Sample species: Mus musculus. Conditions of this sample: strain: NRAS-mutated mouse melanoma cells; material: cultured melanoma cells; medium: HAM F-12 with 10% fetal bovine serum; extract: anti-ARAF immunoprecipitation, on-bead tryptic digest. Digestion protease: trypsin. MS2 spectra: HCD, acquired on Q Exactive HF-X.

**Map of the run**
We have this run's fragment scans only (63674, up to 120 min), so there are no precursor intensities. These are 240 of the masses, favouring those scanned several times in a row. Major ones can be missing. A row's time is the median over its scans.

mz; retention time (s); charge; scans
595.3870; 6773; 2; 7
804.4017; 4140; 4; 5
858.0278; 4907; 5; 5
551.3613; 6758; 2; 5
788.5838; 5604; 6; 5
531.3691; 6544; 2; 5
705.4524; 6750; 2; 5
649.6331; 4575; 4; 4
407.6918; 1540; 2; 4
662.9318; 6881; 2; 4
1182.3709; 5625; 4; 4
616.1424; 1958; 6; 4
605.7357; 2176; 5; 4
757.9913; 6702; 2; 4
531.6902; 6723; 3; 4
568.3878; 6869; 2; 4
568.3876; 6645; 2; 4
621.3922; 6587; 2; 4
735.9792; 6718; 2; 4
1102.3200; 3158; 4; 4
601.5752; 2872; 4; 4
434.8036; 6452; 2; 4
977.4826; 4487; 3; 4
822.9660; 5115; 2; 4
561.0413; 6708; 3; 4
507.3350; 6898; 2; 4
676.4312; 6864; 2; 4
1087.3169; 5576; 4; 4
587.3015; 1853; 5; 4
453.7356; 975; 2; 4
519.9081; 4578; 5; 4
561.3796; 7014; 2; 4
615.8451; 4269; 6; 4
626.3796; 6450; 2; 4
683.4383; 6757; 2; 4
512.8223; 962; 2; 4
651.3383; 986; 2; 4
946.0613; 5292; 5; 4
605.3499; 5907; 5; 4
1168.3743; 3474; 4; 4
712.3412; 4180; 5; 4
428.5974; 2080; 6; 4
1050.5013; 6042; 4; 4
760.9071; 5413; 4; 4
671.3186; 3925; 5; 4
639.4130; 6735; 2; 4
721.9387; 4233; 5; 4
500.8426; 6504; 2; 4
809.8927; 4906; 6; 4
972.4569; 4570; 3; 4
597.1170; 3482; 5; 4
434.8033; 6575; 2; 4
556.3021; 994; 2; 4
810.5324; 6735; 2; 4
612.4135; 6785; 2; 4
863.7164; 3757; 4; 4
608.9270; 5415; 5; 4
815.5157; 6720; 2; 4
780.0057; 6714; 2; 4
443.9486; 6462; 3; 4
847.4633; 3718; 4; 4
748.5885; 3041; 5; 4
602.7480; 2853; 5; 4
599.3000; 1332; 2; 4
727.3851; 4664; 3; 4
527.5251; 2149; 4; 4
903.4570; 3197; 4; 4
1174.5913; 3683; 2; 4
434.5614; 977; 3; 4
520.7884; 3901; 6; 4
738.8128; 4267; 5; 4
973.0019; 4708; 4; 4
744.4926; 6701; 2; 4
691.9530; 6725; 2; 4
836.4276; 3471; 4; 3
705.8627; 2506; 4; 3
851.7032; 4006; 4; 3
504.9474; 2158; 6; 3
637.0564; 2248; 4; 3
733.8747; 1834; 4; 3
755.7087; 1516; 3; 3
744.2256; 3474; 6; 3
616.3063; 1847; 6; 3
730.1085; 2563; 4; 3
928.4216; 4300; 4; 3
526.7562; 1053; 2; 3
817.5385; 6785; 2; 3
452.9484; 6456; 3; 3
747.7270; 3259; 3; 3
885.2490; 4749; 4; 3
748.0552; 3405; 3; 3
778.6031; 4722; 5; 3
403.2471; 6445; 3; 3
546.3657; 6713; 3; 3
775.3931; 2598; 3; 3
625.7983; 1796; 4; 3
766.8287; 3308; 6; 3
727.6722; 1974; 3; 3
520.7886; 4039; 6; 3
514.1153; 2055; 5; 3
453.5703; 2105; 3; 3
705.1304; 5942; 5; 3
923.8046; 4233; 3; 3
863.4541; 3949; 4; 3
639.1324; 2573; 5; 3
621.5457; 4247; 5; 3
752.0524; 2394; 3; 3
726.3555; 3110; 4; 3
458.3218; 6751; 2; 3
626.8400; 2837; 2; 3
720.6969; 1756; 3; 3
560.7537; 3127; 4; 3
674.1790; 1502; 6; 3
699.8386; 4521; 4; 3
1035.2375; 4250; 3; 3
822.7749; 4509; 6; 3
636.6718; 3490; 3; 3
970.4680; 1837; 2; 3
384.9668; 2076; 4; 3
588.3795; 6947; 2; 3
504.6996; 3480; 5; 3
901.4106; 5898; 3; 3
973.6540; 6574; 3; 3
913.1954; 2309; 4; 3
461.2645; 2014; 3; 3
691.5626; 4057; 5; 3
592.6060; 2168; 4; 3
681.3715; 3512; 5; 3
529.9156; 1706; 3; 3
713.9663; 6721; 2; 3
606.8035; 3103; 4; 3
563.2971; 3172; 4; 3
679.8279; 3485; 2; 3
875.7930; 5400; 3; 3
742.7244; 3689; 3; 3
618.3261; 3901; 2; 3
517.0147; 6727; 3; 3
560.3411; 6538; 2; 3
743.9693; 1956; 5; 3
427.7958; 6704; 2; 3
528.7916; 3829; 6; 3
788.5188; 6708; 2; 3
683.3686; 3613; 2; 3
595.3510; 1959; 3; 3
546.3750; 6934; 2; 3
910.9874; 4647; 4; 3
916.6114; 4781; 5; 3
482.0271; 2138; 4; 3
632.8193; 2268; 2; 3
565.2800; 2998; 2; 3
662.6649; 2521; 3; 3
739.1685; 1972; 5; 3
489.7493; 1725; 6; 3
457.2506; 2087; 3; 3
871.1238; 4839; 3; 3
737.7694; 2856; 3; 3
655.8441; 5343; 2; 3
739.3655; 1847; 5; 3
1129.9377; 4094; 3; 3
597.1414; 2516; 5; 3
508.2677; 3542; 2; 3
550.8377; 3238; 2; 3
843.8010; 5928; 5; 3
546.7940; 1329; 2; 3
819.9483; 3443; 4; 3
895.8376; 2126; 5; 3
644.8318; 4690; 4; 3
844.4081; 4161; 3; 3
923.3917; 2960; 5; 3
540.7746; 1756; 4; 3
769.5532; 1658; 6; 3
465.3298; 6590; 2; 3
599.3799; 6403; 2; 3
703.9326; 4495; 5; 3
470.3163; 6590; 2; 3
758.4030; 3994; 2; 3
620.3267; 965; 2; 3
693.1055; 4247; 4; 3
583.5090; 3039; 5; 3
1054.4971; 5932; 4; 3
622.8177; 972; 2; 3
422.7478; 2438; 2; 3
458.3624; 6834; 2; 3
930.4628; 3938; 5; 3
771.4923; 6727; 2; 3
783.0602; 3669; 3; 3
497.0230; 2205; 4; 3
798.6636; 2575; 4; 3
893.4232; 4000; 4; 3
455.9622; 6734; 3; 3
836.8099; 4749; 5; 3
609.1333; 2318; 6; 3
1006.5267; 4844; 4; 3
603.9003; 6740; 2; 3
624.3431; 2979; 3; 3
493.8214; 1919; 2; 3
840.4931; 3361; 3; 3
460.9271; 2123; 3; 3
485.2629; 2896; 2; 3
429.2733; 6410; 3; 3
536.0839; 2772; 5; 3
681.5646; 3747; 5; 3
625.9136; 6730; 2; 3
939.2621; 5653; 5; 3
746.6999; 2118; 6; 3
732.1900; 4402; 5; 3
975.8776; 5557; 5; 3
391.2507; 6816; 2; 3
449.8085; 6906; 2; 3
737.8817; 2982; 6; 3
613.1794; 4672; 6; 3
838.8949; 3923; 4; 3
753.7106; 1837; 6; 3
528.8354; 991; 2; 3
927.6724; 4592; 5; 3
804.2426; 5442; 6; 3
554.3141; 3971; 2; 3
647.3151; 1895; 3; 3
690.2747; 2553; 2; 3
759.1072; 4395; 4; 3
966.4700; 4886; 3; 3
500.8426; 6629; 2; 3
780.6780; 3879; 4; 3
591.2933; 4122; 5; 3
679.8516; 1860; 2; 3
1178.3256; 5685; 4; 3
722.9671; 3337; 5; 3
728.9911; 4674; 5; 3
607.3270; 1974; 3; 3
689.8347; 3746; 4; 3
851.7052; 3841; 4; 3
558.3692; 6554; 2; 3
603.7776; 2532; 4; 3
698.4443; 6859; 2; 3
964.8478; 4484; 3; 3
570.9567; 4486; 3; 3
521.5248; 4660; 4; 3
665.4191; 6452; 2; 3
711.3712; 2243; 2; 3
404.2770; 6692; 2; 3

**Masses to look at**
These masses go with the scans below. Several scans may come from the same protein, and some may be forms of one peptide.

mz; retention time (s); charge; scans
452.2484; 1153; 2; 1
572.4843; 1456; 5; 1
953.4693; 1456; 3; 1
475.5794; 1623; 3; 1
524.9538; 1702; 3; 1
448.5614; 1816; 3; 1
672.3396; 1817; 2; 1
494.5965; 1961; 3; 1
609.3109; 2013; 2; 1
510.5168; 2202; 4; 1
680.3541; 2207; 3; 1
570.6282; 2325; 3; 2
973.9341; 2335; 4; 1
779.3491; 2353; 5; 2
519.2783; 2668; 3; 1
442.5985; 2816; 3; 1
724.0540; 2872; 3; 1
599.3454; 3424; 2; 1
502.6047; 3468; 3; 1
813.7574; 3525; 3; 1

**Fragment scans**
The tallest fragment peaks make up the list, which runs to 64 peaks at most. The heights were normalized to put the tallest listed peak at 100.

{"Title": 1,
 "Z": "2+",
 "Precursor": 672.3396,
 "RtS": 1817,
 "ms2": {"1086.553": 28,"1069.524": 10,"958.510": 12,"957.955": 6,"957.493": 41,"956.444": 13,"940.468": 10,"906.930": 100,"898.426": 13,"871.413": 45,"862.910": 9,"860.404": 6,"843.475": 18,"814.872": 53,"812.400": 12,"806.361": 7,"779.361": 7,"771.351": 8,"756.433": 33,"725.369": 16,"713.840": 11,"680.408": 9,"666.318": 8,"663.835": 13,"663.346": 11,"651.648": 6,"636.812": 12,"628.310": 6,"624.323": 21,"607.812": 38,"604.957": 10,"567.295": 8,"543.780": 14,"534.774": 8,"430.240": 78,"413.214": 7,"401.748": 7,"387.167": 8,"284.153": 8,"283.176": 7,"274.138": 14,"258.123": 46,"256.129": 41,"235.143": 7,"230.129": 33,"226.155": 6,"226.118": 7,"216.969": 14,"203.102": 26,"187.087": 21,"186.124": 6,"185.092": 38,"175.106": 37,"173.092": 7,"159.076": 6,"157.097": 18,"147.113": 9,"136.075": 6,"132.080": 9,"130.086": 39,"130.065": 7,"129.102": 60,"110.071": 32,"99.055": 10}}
ID: AWENSPNLREK 0.99
Fragment matches:
129.102: y_1-18
130.086: y_1-17
147.113: y_1
230.129: a_2
258.123: b_2
387.167: b_3
543.780: y_9(2+)
628.310: y_10-17(2+)
636.812: y_10(2+)
663.835: precursor-17(2+)
756.433: y_6
843.475: y_7
940.468: y_8-17
1069.524: y_9-17
1086.553: y_9

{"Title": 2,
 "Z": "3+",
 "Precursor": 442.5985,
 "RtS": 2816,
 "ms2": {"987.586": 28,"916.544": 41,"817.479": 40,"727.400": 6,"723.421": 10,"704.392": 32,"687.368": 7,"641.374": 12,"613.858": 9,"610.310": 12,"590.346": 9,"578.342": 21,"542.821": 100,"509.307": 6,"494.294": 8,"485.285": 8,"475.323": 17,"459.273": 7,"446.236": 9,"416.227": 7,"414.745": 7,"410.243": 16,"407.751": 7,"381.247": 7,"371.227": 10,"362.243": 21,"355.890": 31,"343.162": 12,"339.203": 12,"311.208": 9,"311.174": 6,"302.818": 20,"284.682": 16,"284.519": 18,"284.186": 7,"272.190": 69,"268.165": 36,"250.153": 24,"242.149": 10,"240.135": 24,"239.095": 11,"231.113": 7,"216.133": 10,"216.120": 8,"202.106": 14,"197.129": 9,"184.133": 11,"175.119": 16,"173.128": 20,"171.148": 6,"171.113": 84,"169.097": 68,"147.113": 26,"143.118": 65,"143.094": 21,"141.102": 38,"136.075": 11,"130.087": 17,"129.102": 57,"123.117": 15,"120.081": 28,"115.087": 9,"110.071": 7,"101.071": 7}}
ID: VAAPAVLNDISKK 0.99
Fragment matches:
129.102: y_1-18
130.087: y_1-17
141.102: internal AP-28
143.118: a_2
147.113: y_1
169.097: internal AP
171.113: b_2
216.133: internal SK
240.135: internal AAP
242.149: b_3
268.165: internal PAV
311.208: a_4
339.203: b_4
343.162: internal LND
362.243: y_3
381.247: internal PAVL
410.243: b_5
475.323: y_4
485.285: y_9-18(2+)
494.294: y_9(2+)
509.307: b_6
542.821: y_10(2+)
578.342: y_11(2+)
590.346: y_5
613.858: y_12(2+)
687.368: y_6-17
704.392: y_6
817.479: y_7
916.544: y_8
987.586: y_9

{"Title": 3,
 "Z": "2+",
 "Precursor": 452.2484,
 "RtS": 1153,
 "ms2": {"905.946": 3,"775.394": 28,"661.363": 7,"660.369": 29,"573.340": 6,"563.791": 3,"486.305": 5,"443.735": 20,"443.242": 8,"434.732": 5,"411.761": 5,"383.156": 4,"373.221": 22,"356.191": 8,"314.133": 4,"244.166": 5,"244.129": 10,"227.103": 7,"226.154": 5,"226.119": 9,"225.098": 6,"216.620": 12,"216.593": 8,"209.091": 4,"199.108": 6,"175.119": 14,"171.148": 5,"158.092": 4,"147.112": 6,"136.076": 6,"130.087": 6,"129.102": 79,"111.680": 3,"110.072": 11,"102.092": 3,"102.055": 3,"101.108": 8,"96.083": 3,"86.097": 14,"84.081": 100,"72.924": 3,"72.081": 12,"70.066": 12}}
ID: KDSSLPTR 0.99
Fragment matches:
70.066: Imm-P
84.081: Imm-K-17
86.097: Imm-L/I
101.108: a_1
158.092: y_1-17
175.119: y_1
226.119: b_2-18
227.103: b_2-17
244.129: b_2
314.133: b_3-17
356.191: y_3-17
373.221: y_3
443.242: precursor-18(2+)
443.735: precursor-17(2+)
486.305: y_4
573.340: y_5
660.369: y_6
775.394: y_7

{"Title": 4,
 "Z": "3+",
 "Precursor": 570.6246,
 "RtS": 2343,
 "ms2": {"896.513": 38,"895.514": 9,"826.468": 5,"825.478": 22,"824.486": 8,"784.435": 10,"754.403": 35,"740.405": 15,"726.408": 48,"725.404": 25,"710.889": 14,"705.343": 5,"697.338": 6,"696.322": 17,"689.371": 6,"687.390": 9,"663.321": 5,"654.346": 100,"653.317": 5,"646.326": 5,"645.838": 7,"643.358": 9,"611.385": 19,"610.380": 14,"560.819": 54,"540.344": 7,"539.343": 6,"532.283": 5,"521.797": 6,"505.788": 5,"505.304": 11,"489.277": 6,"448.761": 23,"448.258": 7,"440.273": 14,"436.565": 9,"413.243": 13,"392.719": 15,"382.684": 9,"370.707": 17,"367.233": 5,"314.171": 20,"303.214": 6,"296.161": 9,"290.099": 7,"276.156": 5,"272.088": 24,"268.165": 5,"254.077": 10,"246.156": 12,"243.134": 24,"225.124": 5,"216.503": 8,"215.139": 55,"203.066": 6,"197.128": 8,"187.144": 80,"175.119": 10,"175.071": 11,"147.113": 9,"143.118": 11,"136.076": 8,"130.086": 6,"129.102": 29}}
ID: DSSLPTRTYWKEAR 0.90
Fragment matches:
136.076: Imm-Y
175.071: a_2
175.119: y_1
203.066: b_2
246.156: y_2
272.088: b_3-18
290.099: b_3
532.283: y_13(3+)
645.838: y_10-17(2+)
654.346: y_10(2+)
689.371: y_5
710.889: y_11(2+)
754.403: y_12(2+)

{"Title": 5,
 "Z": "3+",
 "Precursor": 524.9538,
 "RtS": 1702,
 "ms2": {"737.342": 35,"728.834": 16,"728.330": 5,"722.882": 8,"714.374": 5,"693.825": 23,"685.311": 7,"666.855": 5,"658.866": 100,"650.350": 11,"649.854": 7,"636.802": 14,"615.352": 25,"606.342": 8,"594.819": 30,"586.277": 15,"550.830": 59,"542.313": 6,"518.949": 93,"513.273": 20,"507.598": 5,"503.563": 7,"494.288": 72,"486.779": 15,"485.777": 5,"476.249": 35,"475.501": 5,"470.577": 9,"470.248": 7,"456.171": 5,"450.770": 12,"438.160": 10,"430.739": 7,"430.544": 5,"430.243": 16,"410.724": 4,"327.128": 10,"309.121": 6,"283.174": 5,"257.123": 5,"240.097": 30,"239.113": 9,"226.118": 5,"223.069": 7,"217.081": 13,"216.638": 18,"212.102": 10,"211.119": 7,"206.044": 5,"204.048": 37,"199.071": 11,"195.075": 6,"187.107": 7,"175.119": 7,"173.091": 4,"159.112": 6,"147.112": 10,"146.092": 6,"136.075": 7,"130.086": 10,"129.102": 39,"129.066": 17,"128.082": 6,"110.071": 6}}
ID: QQSEISAAVERARK 0.90
Fragment matches:
129.102: y_1-18
130.086: y_1-17
147.112: y_1
199.071: internal SE-18
217.081: internal SE
239.113: b_2-18
240.097: b_2-17
257.123: b_2
327.128: b_3-17
450.770: y_8(2+)
456.171: b_4-17
485.777: y_9-17(2+)
494.288: y_9(2+)
518.949: precursor-18(3+)
542.313: y_10-17(2+)
550.830: y_10(2+)
586.277: b_5
606.342: y_11-18(2+)
615.352: y_11(2+)
649.854: y_12-18(2+)
650.350: y_12-17(2+)
658.866: y_12(2+)
714.374: y_13-17(2+)

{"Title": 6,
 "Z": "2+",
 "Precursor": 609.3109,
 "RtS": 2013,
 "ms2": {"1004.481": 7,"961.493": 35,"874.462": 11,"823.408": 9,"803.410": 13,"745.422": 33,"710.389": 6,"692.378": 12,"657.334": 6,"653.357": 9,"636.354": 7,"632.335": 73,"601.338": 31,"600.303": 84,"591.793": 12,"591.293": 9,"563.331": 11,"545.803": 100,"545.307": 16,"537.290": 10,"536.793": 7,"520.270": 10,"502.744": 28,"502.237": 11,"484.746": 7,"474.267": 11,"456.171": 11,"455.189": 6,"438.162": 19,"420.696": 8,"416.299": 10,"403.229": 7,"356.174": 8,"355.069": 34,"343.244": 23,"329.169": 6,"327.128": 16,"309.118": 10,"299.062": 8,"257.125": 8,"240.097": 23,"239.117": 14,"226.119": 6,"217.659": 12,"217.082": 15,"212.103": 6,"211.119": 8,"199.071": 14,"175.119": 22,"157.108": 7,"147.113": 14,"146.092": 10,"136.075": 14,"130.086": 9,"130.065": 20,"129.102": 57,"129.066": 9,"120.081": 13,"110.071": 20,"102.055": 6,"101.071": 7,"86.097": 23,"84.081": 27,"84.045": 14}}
ID: QQSEISAAVER 0.99
Fragment matches:
84.045: Imm-E-18
86.097: Imm-L/I
101.071: a_1
102.055: Imm-E
157.108: y_1-18
175.119: y_1
239.117: b_2-18
240.097: b_2-17
257.125: b_2
327.128: b_3-17
403.229: y_3
455.189: b_4-18
456.171: b_4-17
474.267: y_4
545.307: y_5
600.303: precursor-18(2+)
632.335: y_6
745.422: y_7
874.462: y_8
961.493: y_9

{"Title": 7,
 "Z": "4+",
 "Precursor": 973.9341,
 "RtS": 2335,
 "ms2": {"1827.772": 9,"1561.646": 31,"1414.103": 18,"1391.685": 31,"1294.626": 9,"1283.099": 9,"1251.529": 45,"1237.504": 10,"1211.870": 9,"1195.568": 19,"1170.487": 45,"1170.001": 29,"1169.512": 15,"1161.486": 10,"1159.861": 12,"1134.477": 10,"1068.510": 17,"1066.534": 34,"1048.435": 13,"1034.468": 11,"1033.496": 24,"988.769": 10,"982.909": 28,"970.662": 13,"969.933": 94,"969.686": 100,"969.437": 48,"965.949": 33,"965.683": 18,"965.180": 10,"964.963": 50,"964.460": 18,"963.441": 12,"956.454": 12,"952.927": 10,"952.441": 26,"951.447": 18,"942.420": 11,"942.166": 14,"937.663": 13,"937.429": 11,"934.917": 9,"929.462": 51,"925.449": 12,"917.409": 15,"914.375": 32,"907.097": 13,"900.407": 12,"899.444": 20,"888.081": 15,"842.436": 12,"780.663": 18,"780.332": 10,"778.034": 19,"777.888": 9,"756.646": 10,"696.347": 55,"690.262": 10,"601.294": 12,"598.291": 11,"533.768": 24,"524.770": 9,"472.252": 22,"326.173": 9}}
ID: SAEETGDARPETAMDHEHMTAAYPVEHSQLETHSK 0.90
Fragment matches:
326.173: internal PVE
472.252: y_4
524.770: y_9-18(2+)
533.768: y_9(2+)
598.291: y_10(2+)
601.294: y_5
690.262: b_7
696.347: y_12(2+)
756.646: b_21(3+)
777.888: y_13(2+)
778.034: y_20(3+)
780.332: b_22(3+)
780.663: b_22(3+) isotope
842.436: y_7
899.444: y_16(2+)
914.375: b_17(2+)
917.409: b_9
929.462: y_8
956.454: y_17-17(2+)
964.963: y_17(2+)
969.437: precursor-18(4+)
969.686: precursor-17(4+)
969.933: precursor-17(4+) isotope
982.909: b_18(2+)
988.769: b_27(3+)
1033.496: y_18(2+)
1048.435: b_19(2+)
1066.534: y_9
1068.510: y_28(3+)
1134.477: b_21(2+)
1161.486: b_22-17(2+)
1170.001: b_22(2+)
1195.568: y_10
1251.529: b_23(2+)
1294.626: y_11
1391.685: y_12
1414.103: b_26(2+)
1561.646: b_15
1827.772: b_17

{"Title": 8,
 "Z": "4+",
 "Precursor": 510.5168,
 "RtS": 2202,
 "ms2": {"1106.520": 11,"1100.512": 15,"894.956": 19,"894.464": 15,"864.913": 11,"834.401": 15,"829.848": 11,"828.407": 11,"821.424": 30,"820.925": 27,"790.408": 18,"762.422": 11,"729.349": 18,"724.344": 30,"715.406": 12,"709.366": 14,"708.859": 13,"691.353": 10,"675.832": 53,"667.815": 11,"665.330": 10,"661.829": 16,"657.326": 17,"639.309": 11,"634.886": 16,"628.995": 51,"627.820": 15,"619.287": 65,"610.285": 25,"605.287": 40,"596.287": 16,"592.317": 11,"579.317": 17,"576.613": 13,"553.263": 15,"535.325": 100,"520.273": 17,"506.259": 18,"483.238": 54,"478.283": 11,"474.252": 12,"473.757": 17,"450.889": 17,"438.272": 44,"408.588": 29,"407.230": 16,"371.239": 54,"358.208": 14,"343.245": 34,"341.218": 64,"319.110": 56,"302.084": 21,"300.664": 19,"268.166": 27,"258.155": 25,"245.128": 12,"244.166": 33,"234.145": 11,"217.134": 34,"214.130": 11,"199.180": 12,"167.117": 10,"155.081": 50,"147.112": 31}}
ID: GPPFNQERGPSSHLPPPPK 0.90
Fragment matches:
147.112: y_1
155.081: b_2
244.166: y_2
268.166: y_5(2+)
341.218: y_3
438.272: y_4
483.238: b_9-18(2+)
506.259: precursor-17(4+)
535.325: y_5
619.287: b_12-17(2+)
628.995: y_17(3+)
820.925: y_15(2+)
821.424: y_15(2+) isotope
894.464: y_16(2+)

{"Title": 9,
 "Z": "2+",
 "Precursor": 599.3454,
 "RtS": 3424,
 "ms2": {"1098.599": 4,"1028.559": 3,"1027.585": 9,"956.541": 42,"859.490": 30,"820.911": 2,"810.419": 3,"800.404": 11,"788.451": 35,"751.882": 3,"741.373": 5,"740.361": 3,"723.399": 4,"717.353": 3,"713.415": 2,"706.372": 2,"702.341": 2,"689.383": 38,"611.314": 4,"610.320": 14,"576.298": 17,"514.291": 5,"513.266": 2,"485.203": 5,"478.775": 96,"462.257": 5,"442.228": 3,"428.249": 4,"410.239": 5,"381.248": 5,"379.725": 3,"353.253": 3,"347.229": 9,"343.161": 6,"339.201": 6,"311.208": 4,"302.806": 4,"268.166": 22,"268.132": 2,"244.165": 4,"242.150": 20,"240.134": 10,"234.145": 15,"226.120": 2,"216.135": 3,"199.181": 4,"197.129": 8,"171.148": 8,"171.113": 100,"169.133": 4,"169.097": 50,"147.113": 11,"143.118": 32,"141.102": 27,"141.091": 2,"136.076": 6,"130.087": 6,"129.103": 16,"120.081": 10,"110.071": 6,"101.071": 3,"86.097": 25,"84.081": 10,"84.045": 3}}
Against scan 2, the neutral mass is about 128.10 Da lighter. Shared peaks include that scan's b_2, b_3, b_4, b_5 and y_1. Shifted by that mass: scan 2's y_3 to 234.145 (y_2 here), y_4 to 347.229 (y_3 here), y_5 to 462.257 (y_4 here), y_6 to 576.298 (y_5 here), y_7 to 689.383 (y_6 here).
ID: VAAPAVLNDISK 0.99
Fragment matches:
84.081: Imm-K-17
86.097: Imm-L/I
129.103: y_1-18
130.087: y_1-17
141.102: internal AP-28
143.118: a_2
147.113: y_1
169.097: internal AP
171.113: b_2
216.135: y_2-18
234.145: y_2
240.134: internal AAP
242.150: b_3
268.166: internal PAV
311.208: a_4
339.201: b_4
343.161: internal LND
347.229: y_3
381.248: internal PAVL
410.239: b_5
442.228: internal VLND
462.257: y_4
478.775: y_9(2+)
514.291: y_10(2+)
576.298: y_5
610.320: internal PAVLND
689.383: y_6
788.451: y_7
859.490: y_8
956.541: y_9
1027.585: y_10

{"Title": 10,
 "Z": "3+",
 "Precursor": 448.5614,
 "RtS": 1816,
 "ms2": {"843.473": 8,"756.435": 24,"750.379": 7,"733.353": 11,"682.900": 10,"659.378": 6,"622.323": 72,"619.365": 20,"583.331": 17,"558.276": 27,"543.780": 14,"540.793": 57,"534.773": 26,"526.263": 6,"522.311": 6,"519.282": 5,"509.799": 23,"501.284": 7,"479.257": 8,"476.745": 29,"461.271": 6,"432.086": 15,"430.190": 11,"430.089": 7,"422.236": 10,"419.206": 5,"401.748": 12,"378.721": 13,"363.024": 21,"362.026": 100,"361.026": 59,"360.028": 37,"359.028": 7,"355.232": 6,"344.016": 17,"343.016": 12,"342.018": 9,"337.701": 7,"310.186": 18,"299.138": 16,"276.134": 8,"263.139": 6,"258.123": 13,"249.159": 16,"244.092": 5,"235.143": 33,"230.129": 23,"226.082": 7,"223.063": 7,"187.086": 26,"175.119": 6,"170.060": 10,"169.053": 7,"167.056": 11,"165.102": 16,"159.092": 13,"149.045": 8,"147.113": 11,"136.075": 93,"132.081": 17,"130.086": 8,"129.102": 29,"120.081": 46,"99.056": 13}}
Same neutral mass as scan 1, in a different charge state and at about the same time. Recurring here: scan 1's b_2, y_1, y_6, y_7 and y_9(2+).
ID: AWENSPNLREK 0.90
Fragment matches:
129.102: y_1-18
130.086: y_1-17
147.113: y_1
159.092: Imm-W
230.129: a_2
258.123: b_2
378.721: y_6(2+)
422.236: y_7(2+)
479.257: y_8(2+)
534.773: b_9(2+)
543.780: y_9(2+)
659.378: y_5
756.435: y_6
843.473: y_7

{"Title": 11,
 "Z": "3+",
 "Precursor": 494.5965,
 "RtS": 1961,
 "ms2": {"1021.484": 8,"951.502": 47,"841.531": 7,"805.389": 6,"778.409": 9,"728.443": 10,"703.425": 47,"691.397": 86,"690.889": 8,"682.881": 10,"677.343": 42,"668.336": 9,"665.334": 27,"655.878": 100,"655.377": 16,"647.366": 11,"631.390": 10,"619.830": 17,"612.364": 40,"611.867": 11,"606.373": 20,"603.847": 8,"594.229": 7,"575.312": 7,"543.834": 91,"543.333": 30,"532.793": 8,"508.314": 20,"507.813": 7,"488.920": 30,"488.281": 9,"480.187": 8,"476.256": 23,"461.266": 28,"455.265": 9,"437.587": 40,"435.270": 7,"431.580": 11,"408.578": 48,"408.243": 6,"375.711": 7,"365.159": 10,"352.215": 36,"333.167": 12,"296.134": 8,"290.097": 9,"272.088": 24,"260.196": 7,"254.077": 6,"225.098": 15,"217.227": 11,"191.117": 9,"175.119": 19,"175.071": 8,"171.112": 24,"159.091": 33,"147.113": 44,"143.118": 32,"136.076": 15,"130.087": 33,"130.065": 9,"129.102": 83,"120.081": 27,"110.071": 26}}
ID: KDSSLPTRTYWK 0.90
Fragment matches:
129.102: y_1-18
130.087: y_1-17
136.076: Imm-Y
147.113: y_1
159.091: Imm-W
272.088: internal DSS-18
290.097: internal DSS
476.256: y_7(2+)
488.920: precursor-17(3+)
532.793: y_8(2+)
619.830: y_10(2+)
668.336: b_11(2+)
677.343: y_11(2+)
951.502: y_7

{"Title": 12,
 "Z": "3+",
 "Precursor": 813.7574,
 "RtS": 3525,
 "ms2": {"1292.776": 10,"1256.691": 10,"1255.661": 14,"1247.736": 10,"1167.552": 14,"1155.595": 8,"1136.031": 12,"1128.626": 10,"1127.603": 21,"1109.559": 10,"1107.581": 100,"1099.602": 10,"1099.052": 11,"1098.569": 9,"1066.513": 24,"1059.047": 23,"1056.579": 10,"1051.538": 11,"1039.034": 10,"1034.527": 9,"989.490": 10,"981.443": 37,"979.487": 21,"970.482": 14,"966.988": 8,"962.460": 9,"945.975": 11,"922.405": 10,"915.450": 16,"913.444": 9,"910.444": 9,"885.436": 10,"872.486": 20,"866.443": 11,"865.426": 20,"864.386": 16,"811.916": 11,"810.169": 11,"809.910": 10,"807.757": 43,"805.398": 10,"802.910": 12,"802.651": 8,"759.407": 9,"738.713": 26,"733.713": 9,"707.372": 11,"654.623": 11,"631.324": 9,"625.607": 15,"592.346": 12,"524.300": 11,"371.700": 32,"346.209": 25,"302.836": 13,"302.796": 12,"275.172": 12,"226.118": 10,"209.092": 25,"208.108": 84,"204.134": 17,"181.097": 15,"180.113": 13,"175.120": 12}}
ID: QPPPSIRLPSAQTSNGTDFVAAGK 0.90
Fragment matches:
204.134: y_2
208.108: b_2-18
209.092: b_2-17
226.118: b_2
275.172: y_3
346.209: y_4
592.346: y_6
707.372: y_7
759.407: b_7-17
807.757: precursor-18(3+)
915.450: b_18-18(2+)
962.460: y_10-17
979.487: y_10
989.490: b_19-17(2+)
1039.034: b_20-17(2+)
1056.579: b_10-17
1059.047: y_21(2+)
1066.513: y_11
1098.569: y_22-18(2+)
1107.581: y_22(2+)
1109.559: b_22-18(2+)
1167.552: y_12

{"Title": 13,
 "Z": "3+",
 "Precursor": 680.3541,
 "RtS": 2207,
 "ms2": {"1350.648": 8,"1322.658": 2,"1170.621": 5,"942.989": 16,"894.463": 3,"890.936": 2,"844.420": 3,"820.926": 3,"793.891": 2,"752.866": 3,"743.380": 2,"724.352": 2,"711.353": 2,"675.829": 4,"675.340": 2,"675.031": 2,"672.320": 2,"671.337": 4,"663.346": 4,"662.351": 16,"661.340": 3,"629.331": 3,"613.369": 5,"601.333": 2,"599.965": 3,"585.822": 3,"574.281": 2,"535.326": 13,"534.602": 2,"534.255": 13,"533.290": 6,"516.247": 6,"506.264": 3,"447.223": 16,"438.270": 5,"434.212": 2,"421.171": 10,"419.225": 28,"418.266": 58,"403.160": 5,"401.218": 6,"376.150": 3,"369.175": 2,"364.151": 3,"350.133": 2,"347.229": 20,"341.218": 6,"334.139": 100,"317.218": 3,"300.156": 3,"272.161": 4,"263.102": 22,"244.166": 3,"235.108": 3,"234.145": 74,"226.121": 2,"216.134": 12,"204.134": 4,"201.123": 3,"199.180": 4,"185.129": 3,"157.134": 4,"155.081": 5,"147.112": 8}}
The same neutral mass as scan 8, in a different charge state and at about the same time. Recurring here: that scan's b_2, y_1, y_2, y_3, y_4, y_5, y_15(2+) and y_16(2+).
ID: GPPFNQERGPSSHLPPPPK 0.90
Fragment matches:
147.112: y_1
155.081: b_2
244.166: y_2
341.218: y_3
438.270: y_4
535.326: y_5
752.866: b_14(2+)
820.926: y_15(2+)
894.463: y_16(2+)
942.989: y_17(2+)

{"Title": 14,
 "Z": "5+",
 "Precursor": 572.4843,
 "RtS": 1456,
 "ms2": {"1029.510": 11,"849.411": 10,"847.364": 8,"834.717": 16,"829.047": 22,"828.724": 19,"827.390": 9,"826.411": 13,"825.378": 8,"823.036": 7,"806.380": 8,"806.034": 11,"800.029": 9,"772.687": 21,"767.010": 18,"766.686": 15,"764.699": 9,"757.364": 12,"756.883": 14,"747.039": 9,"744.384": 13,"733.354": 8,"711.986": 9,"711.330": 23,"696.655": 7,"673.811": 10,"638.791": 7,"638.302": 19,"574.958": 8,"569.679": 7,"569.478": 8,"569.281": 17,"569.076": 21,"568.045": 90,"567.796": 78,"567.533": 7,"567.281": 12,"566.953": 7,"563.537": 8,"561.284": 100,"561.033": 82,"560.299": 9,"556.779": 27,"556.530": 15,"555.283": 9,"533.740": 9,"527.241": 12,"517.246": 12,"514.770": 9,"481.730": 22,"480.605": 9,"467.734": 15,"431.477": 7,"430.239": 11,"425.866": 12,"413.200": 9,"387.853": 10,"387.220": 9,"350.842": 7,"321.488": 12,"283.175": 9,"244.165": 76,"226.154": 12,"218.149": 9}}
ID: RSVSHGSNHAQNAEEQRNEPSVSIPK 0.90
Fragment matches:
226.154: y_2-18
244.165: y_2
321.488: b_9(3+)
387.220: internal SVSI
387.853: b_11(3+)
413.200: b_8(2+)
425.866: b_12(3+)
430.239: b_4
481.730: b_9(2+)
517.246: b_10(2+)
569.076: precursor-17(5+)
569.281: precursor-17(5+) isotope
569.478: precursor-17(5+) 2nd isotope
569.679: precursor-17(5+) 3rd isotope
638.302: b_12(2+)
673.811: b_13(2+)
711.330: b_19(3+)
756.883: y_13(2+)
764.699: y_21(3+)
772.687: b_21(3+)
834.717: b_23(3+)

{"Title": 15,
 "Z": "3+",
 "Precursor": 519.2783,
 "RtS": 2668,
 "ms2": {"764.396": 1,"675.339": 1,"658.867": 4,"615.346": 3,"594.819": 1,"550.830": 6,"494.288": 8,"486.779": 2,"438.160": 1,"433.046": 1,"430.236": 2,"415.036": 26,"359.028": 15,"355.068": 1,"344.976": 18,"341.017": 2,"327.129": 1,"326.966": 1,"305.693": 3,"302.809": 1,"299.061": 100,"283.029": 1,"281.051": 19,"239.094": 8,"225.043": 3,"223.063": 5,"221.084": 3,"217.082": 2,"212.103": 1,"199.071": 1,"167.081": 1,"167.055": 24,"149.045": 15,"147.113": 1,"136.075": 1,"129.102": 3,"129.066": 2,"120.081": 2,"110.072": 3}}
Relative to scan 5, this peptide measures about 17.03 Da lighter. Shared peaks include that scan's y_1, y_9(2+), y_10(2+), y_11(2+) and y_12(2+).
ID: (-17.03)-QQSEISAAVERARK 0.90
Fragment matches:
129.102: y_1-18
147.113: y_1
212.103: a_2
327.129: b_3
438.160: b_4-18
494.288: y_9(2+)
550.830: y_10(2+)
615.346: y_11(2+)
658.867: y_12(2+)

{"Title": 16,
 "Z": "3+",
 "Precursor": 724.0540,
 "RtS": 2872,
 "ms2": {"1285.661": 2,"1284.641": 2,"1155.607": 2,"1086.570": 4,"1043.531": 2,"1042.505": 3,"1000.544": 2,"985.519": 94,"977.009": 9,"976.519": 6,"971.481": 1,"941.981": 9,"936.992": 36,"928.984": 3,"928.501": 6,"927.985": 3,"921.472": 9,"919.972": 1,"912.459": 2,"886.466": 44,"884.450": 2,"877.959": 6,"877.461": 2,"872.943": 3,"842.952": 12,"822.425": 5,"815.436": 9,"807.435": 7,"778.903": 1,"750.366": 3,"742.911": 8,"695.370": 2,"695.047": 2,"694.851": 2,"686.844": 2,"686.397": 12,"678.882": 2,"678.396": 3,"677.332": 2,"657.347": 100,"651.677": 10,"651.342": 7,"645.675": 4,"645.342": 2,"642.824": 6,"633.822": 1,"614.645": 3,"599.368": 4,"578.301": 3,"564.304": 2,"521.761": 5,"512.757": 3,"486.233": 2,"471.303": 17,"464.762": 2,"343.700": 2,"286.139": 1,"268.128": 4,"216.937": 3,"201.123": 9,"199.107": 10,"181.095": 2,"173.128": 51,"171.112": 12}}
ID: SLPTSAEERISALESQPARK 0.99
Fragment matches:
171.112: internal PT-28
173.128: a_2
181.095: internal PT-18
199.107: internal PT
201.123: b_2
268.128: internal PTS-18
286.139: internal PTS
343.700: y_6(2+)
464.762: y_8(2+)
471.303: y_4
486.233: internal AEER
599.368: y_5
657.347: y_18(3+)
678.396: y_12(2+)
686.397: y_6
695.047: y_19(3+)
742.911: y_13(2+)
807.435: y_14(2+)
815.436: y_7
842.952: y_15(2+)
877.461: y_16-18(2+)
877.959: y_16-17(2+)
886.466: y_16(2+)
927.985: y_17-18(2+)
936.992: y_17(2+)
971.481: b_9
976.519: y_18-18(2+)
977.009: y_18-17(2+)
985.519: y_18(2+)

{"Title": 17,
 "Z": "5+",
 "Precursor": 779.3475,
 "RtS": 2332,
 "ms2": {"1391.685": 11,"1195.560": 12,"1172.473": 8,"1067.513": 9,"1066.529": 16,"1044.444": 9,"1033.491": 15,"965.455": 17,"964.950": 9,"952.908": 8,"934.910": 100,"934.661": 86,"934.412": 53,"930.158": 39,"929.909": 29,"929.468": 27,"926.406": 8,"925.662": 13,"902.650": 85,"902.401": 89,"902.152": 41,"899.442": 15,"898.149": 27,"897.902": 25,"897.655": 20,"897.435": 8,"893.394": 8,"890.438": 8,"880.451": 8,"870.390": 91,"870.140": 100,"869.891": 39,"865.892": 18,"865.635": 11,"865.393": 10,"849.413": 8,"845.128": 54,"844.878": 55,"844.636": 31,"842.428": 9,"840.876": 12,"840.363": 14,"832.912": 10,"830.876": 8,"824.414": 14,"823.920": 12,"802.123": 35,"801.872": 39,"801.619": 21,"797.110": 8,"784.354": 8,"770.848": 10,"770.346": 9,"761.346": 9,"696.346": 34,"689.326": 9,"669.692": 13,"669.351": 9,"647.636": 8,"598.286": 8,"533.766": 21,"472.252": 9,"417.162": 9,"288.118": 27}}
The same neutral mass as scan 7, at another charge and at about the same time. Recurring here: that scan's y_9(2+), y_10, y_10(2+), y_12, y_12(2+), y_16(2+), y_17(2+) and y_18(2+).
ID: SAEETGDARPETAMDHEHMTAAYPVEHSQLETHSK 0.90
Fragment matches:
288.118: b_3
417.162: b_4
472.252: y_4
533.766: y_9(2+)
598.286: y_10(2+)
689.326: y_18(3+)
696.346: y_12(2+)
824.414: y_7-18
842.428: y_7
890.438: y_16-18(2+)
899.442: y_16(2+)
929.468: y_8
964.950: y_17(2+)
965.455: y_17(2+) isotope
1033.491: y_18(2+)
1066.529: y_9
1195.560: y_10
1391.685: y_12

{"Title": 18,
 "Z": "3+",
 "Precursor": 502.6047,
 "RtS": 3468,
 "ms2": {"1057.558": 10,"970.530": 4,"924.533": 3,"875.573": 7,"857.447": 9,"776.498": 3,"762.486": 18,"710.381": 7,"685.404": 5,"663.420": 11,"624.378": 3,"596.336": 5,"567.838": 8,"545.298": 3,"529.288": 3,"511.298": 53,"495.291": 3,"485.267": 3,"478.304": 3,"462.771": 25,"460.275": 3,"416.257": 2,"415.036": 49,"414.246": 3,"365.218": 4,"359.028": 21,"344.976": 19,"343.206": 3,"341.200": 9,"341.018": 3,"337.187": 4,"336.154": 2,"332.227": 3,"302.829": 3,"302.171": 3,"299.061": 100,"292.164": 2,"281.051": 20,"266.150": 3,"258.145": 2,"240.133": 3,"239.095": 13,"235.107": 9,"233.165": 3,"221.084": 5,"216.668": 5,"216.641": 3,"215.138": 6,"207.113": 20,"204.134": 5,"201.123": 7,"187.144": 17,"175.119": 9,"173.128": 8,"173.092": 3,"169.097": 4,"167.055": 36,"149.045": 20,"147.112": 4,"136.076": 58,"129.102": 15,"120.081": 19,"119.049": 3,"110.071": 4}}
ID: YATLSLFNTYKGK 0.99
Fragment matches:
120.081: Imm-F
129.102: y_1-18
136.076: Imm-Y
147.112: y_1
204.134: y_2
207.113: a_2
235.107: b_2
302.171: internal TLS
332.227: y_3
336.154: b_3
495.291: y_4
529.288: y_9(2+)
596.336: y_5
710.381: y_6
857.447: y_7
970.530: y_8
1057.558: y_9
Probably mixed in: LGKVPPAVIIPPAAPLSGRR (4+, m/z 503.06): y_1 175.119, b_7 663.420, y_6 685.404, b_8 762.486, b_9 875.573, y_9 924.533

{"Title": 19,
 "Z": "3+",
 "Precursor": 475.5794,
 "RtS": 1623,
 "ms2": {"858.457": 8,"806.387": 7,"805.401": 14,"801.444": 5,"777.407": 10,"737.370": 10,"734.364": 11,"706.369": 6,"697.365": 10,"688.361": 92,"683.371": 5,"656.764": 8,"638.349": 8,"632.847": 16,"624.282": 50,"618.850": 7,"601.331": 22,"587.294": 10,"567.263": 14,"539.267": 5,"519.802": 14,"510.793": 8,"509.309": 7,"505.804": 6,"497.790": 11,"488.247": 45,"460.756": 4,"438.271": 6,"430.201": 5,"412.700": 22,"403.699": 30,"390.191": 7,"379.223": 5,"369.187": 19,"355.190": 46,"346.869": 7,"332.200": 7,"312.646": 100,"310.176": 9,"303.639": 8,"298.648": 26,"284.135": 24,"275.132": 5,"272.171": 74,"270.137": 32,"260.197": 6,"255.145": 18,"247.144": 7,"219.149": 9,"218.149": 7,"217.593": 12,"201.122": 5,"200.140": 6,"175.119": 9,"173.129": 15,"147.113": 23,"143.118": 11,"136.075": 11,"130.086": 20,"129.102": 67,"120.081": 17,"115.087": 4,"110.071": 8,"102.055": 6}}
ID: SARDHGISLSEPR 0.99
Fragment matches:
102.055: Imm-E
110.071: Imm-H
173.129: internal IS-28
175.119: y_1
201.122: internal IS
255.145: y_2-17
272.171: y_2
275.132: b_5-18(2+)
284.135: b_5(2+)
303.639: b_6-18(2+)
312.646: b_6(2+)
369.187: b_7(2+)
403.699: b_8-18(2+)
412.700: b_8(2+)
430.201: b_4
488.247: y_4
539.267: a_5
567.263: b_5
601.331: y_5
624.282: b_6
688.361: y_6
737.370: b_7
801.444: y_7
806.387: b_8-18

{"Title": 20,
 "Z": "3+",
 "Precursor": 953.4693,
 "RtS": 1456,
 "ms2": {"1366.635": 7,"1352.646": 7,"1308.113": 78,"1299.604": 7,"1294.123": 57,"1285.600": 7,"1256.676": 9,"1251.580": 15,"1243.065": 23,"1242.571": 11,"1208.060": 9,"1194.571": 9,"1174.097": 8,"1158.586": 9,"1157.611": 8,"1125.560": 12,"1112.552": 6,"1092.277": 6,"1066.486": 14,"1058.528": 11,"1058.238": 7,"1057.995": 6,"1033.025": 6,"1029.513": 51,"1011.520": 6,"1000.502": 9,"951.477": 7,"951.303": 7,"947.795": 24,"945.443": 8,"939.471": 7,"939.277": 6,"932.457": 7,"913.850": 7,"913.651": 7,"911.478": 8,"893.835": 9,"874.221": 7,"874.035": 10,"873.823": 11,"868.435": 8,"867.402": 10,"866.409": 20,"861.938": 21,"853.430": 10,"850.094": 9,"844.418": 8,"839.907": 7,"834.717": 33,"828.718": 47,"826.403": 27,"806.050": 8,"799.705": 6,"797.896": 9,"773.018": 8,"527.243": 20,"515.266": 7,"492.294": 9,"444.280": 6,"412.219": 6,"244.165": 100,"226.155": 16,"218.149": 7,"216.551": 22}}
ID: RSVSHGSNHAQNAEEQRNEPSVSIPK 0.60; another sequence or form 0.40
Fragment matches:
226.155: y_2-18
244.165: y_2
444.280: y_4
947.795: precursor-17(3+)
1066.486: b_19(2+)
1208.060: b_22(2+)
1242.571: b_23-18(2+)
1243.065: b_23-17(2+)
1251.580: b_23(2+)
1299.604: b_24-17(2+)
1308.113: b_24(2+)

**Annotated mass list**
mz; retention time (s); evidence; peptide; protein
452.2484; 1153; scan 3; KDSSLPTR; Prrc2c
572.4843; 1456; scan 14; RSVSHGSNHAQNAEEQRNEPSVSIPK; Prrc2c
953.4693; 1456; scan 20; RSVSHGSNHAQNAEEQRNEPSVSIPK (uncertain); Prrc2c, if the peptide is right
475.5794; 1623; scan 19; SARDHGISLSEPR; Prrc2c
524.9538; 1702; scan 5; QQSEISAAVERARK; Prrc2c
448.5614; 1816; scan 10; AWENSPNLREK; Prrc2c
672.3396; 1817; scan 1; AWENSPNLREK; Prrc2c
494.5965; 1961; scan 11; KDSSLPTRTYWK; Prrc2c
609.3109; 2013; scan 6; QQSEISAAVER; Prrc2c
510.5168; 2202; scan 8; GPPFNQERGPSSHLPPPPK; Prrc2c
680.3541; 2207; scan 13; GPPFNQERGPSSHLPPPPK; Prrc2c
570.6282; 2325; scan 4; DSSLPTRTYWKEAR; Prrc2c
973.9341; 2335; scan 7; SAEETGDARPETAMDHEHMTAAYPVEHSQLETHSK; Prrc2c
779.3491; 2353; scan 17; SAEETGDARPETAMDHEHMTAAYPVEHSQLETHSK; Prrc2c
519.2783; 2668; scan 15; (-17.03)-QQSEISAAVERARK; Prrc2c
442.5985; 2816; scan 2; VAAPAVLNDISKK; Prrc2c
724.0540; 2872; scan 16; SLPTSAEERISALESQPARK; Prrc2c
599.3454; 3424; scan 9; VAAPAVLNDISK; Prrc2c
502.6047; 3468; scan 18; YATLSLFNTYKGK; Prrc2c
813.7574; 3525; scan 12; QPPPSIRLPSAQTSNGTDFVAAGK; Prrc2c

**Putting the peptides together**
- Scans 1, 2, 3, 4, 5, 6, 7, 8, 9, 10, 11, 12, 13, 14, 15, 16, 17, 18 and 19: 15 peptides of Protein PRRC2C (Prrc2c, Q3TLH4). These scans cover residues 17-29, 394-412, 452-465, 768-780, 800-834, 878-923, 1134-1148, 1905-1928, 1948-1960 and 2208-2218 of its 2846 residues. Scan 20 may belong here too.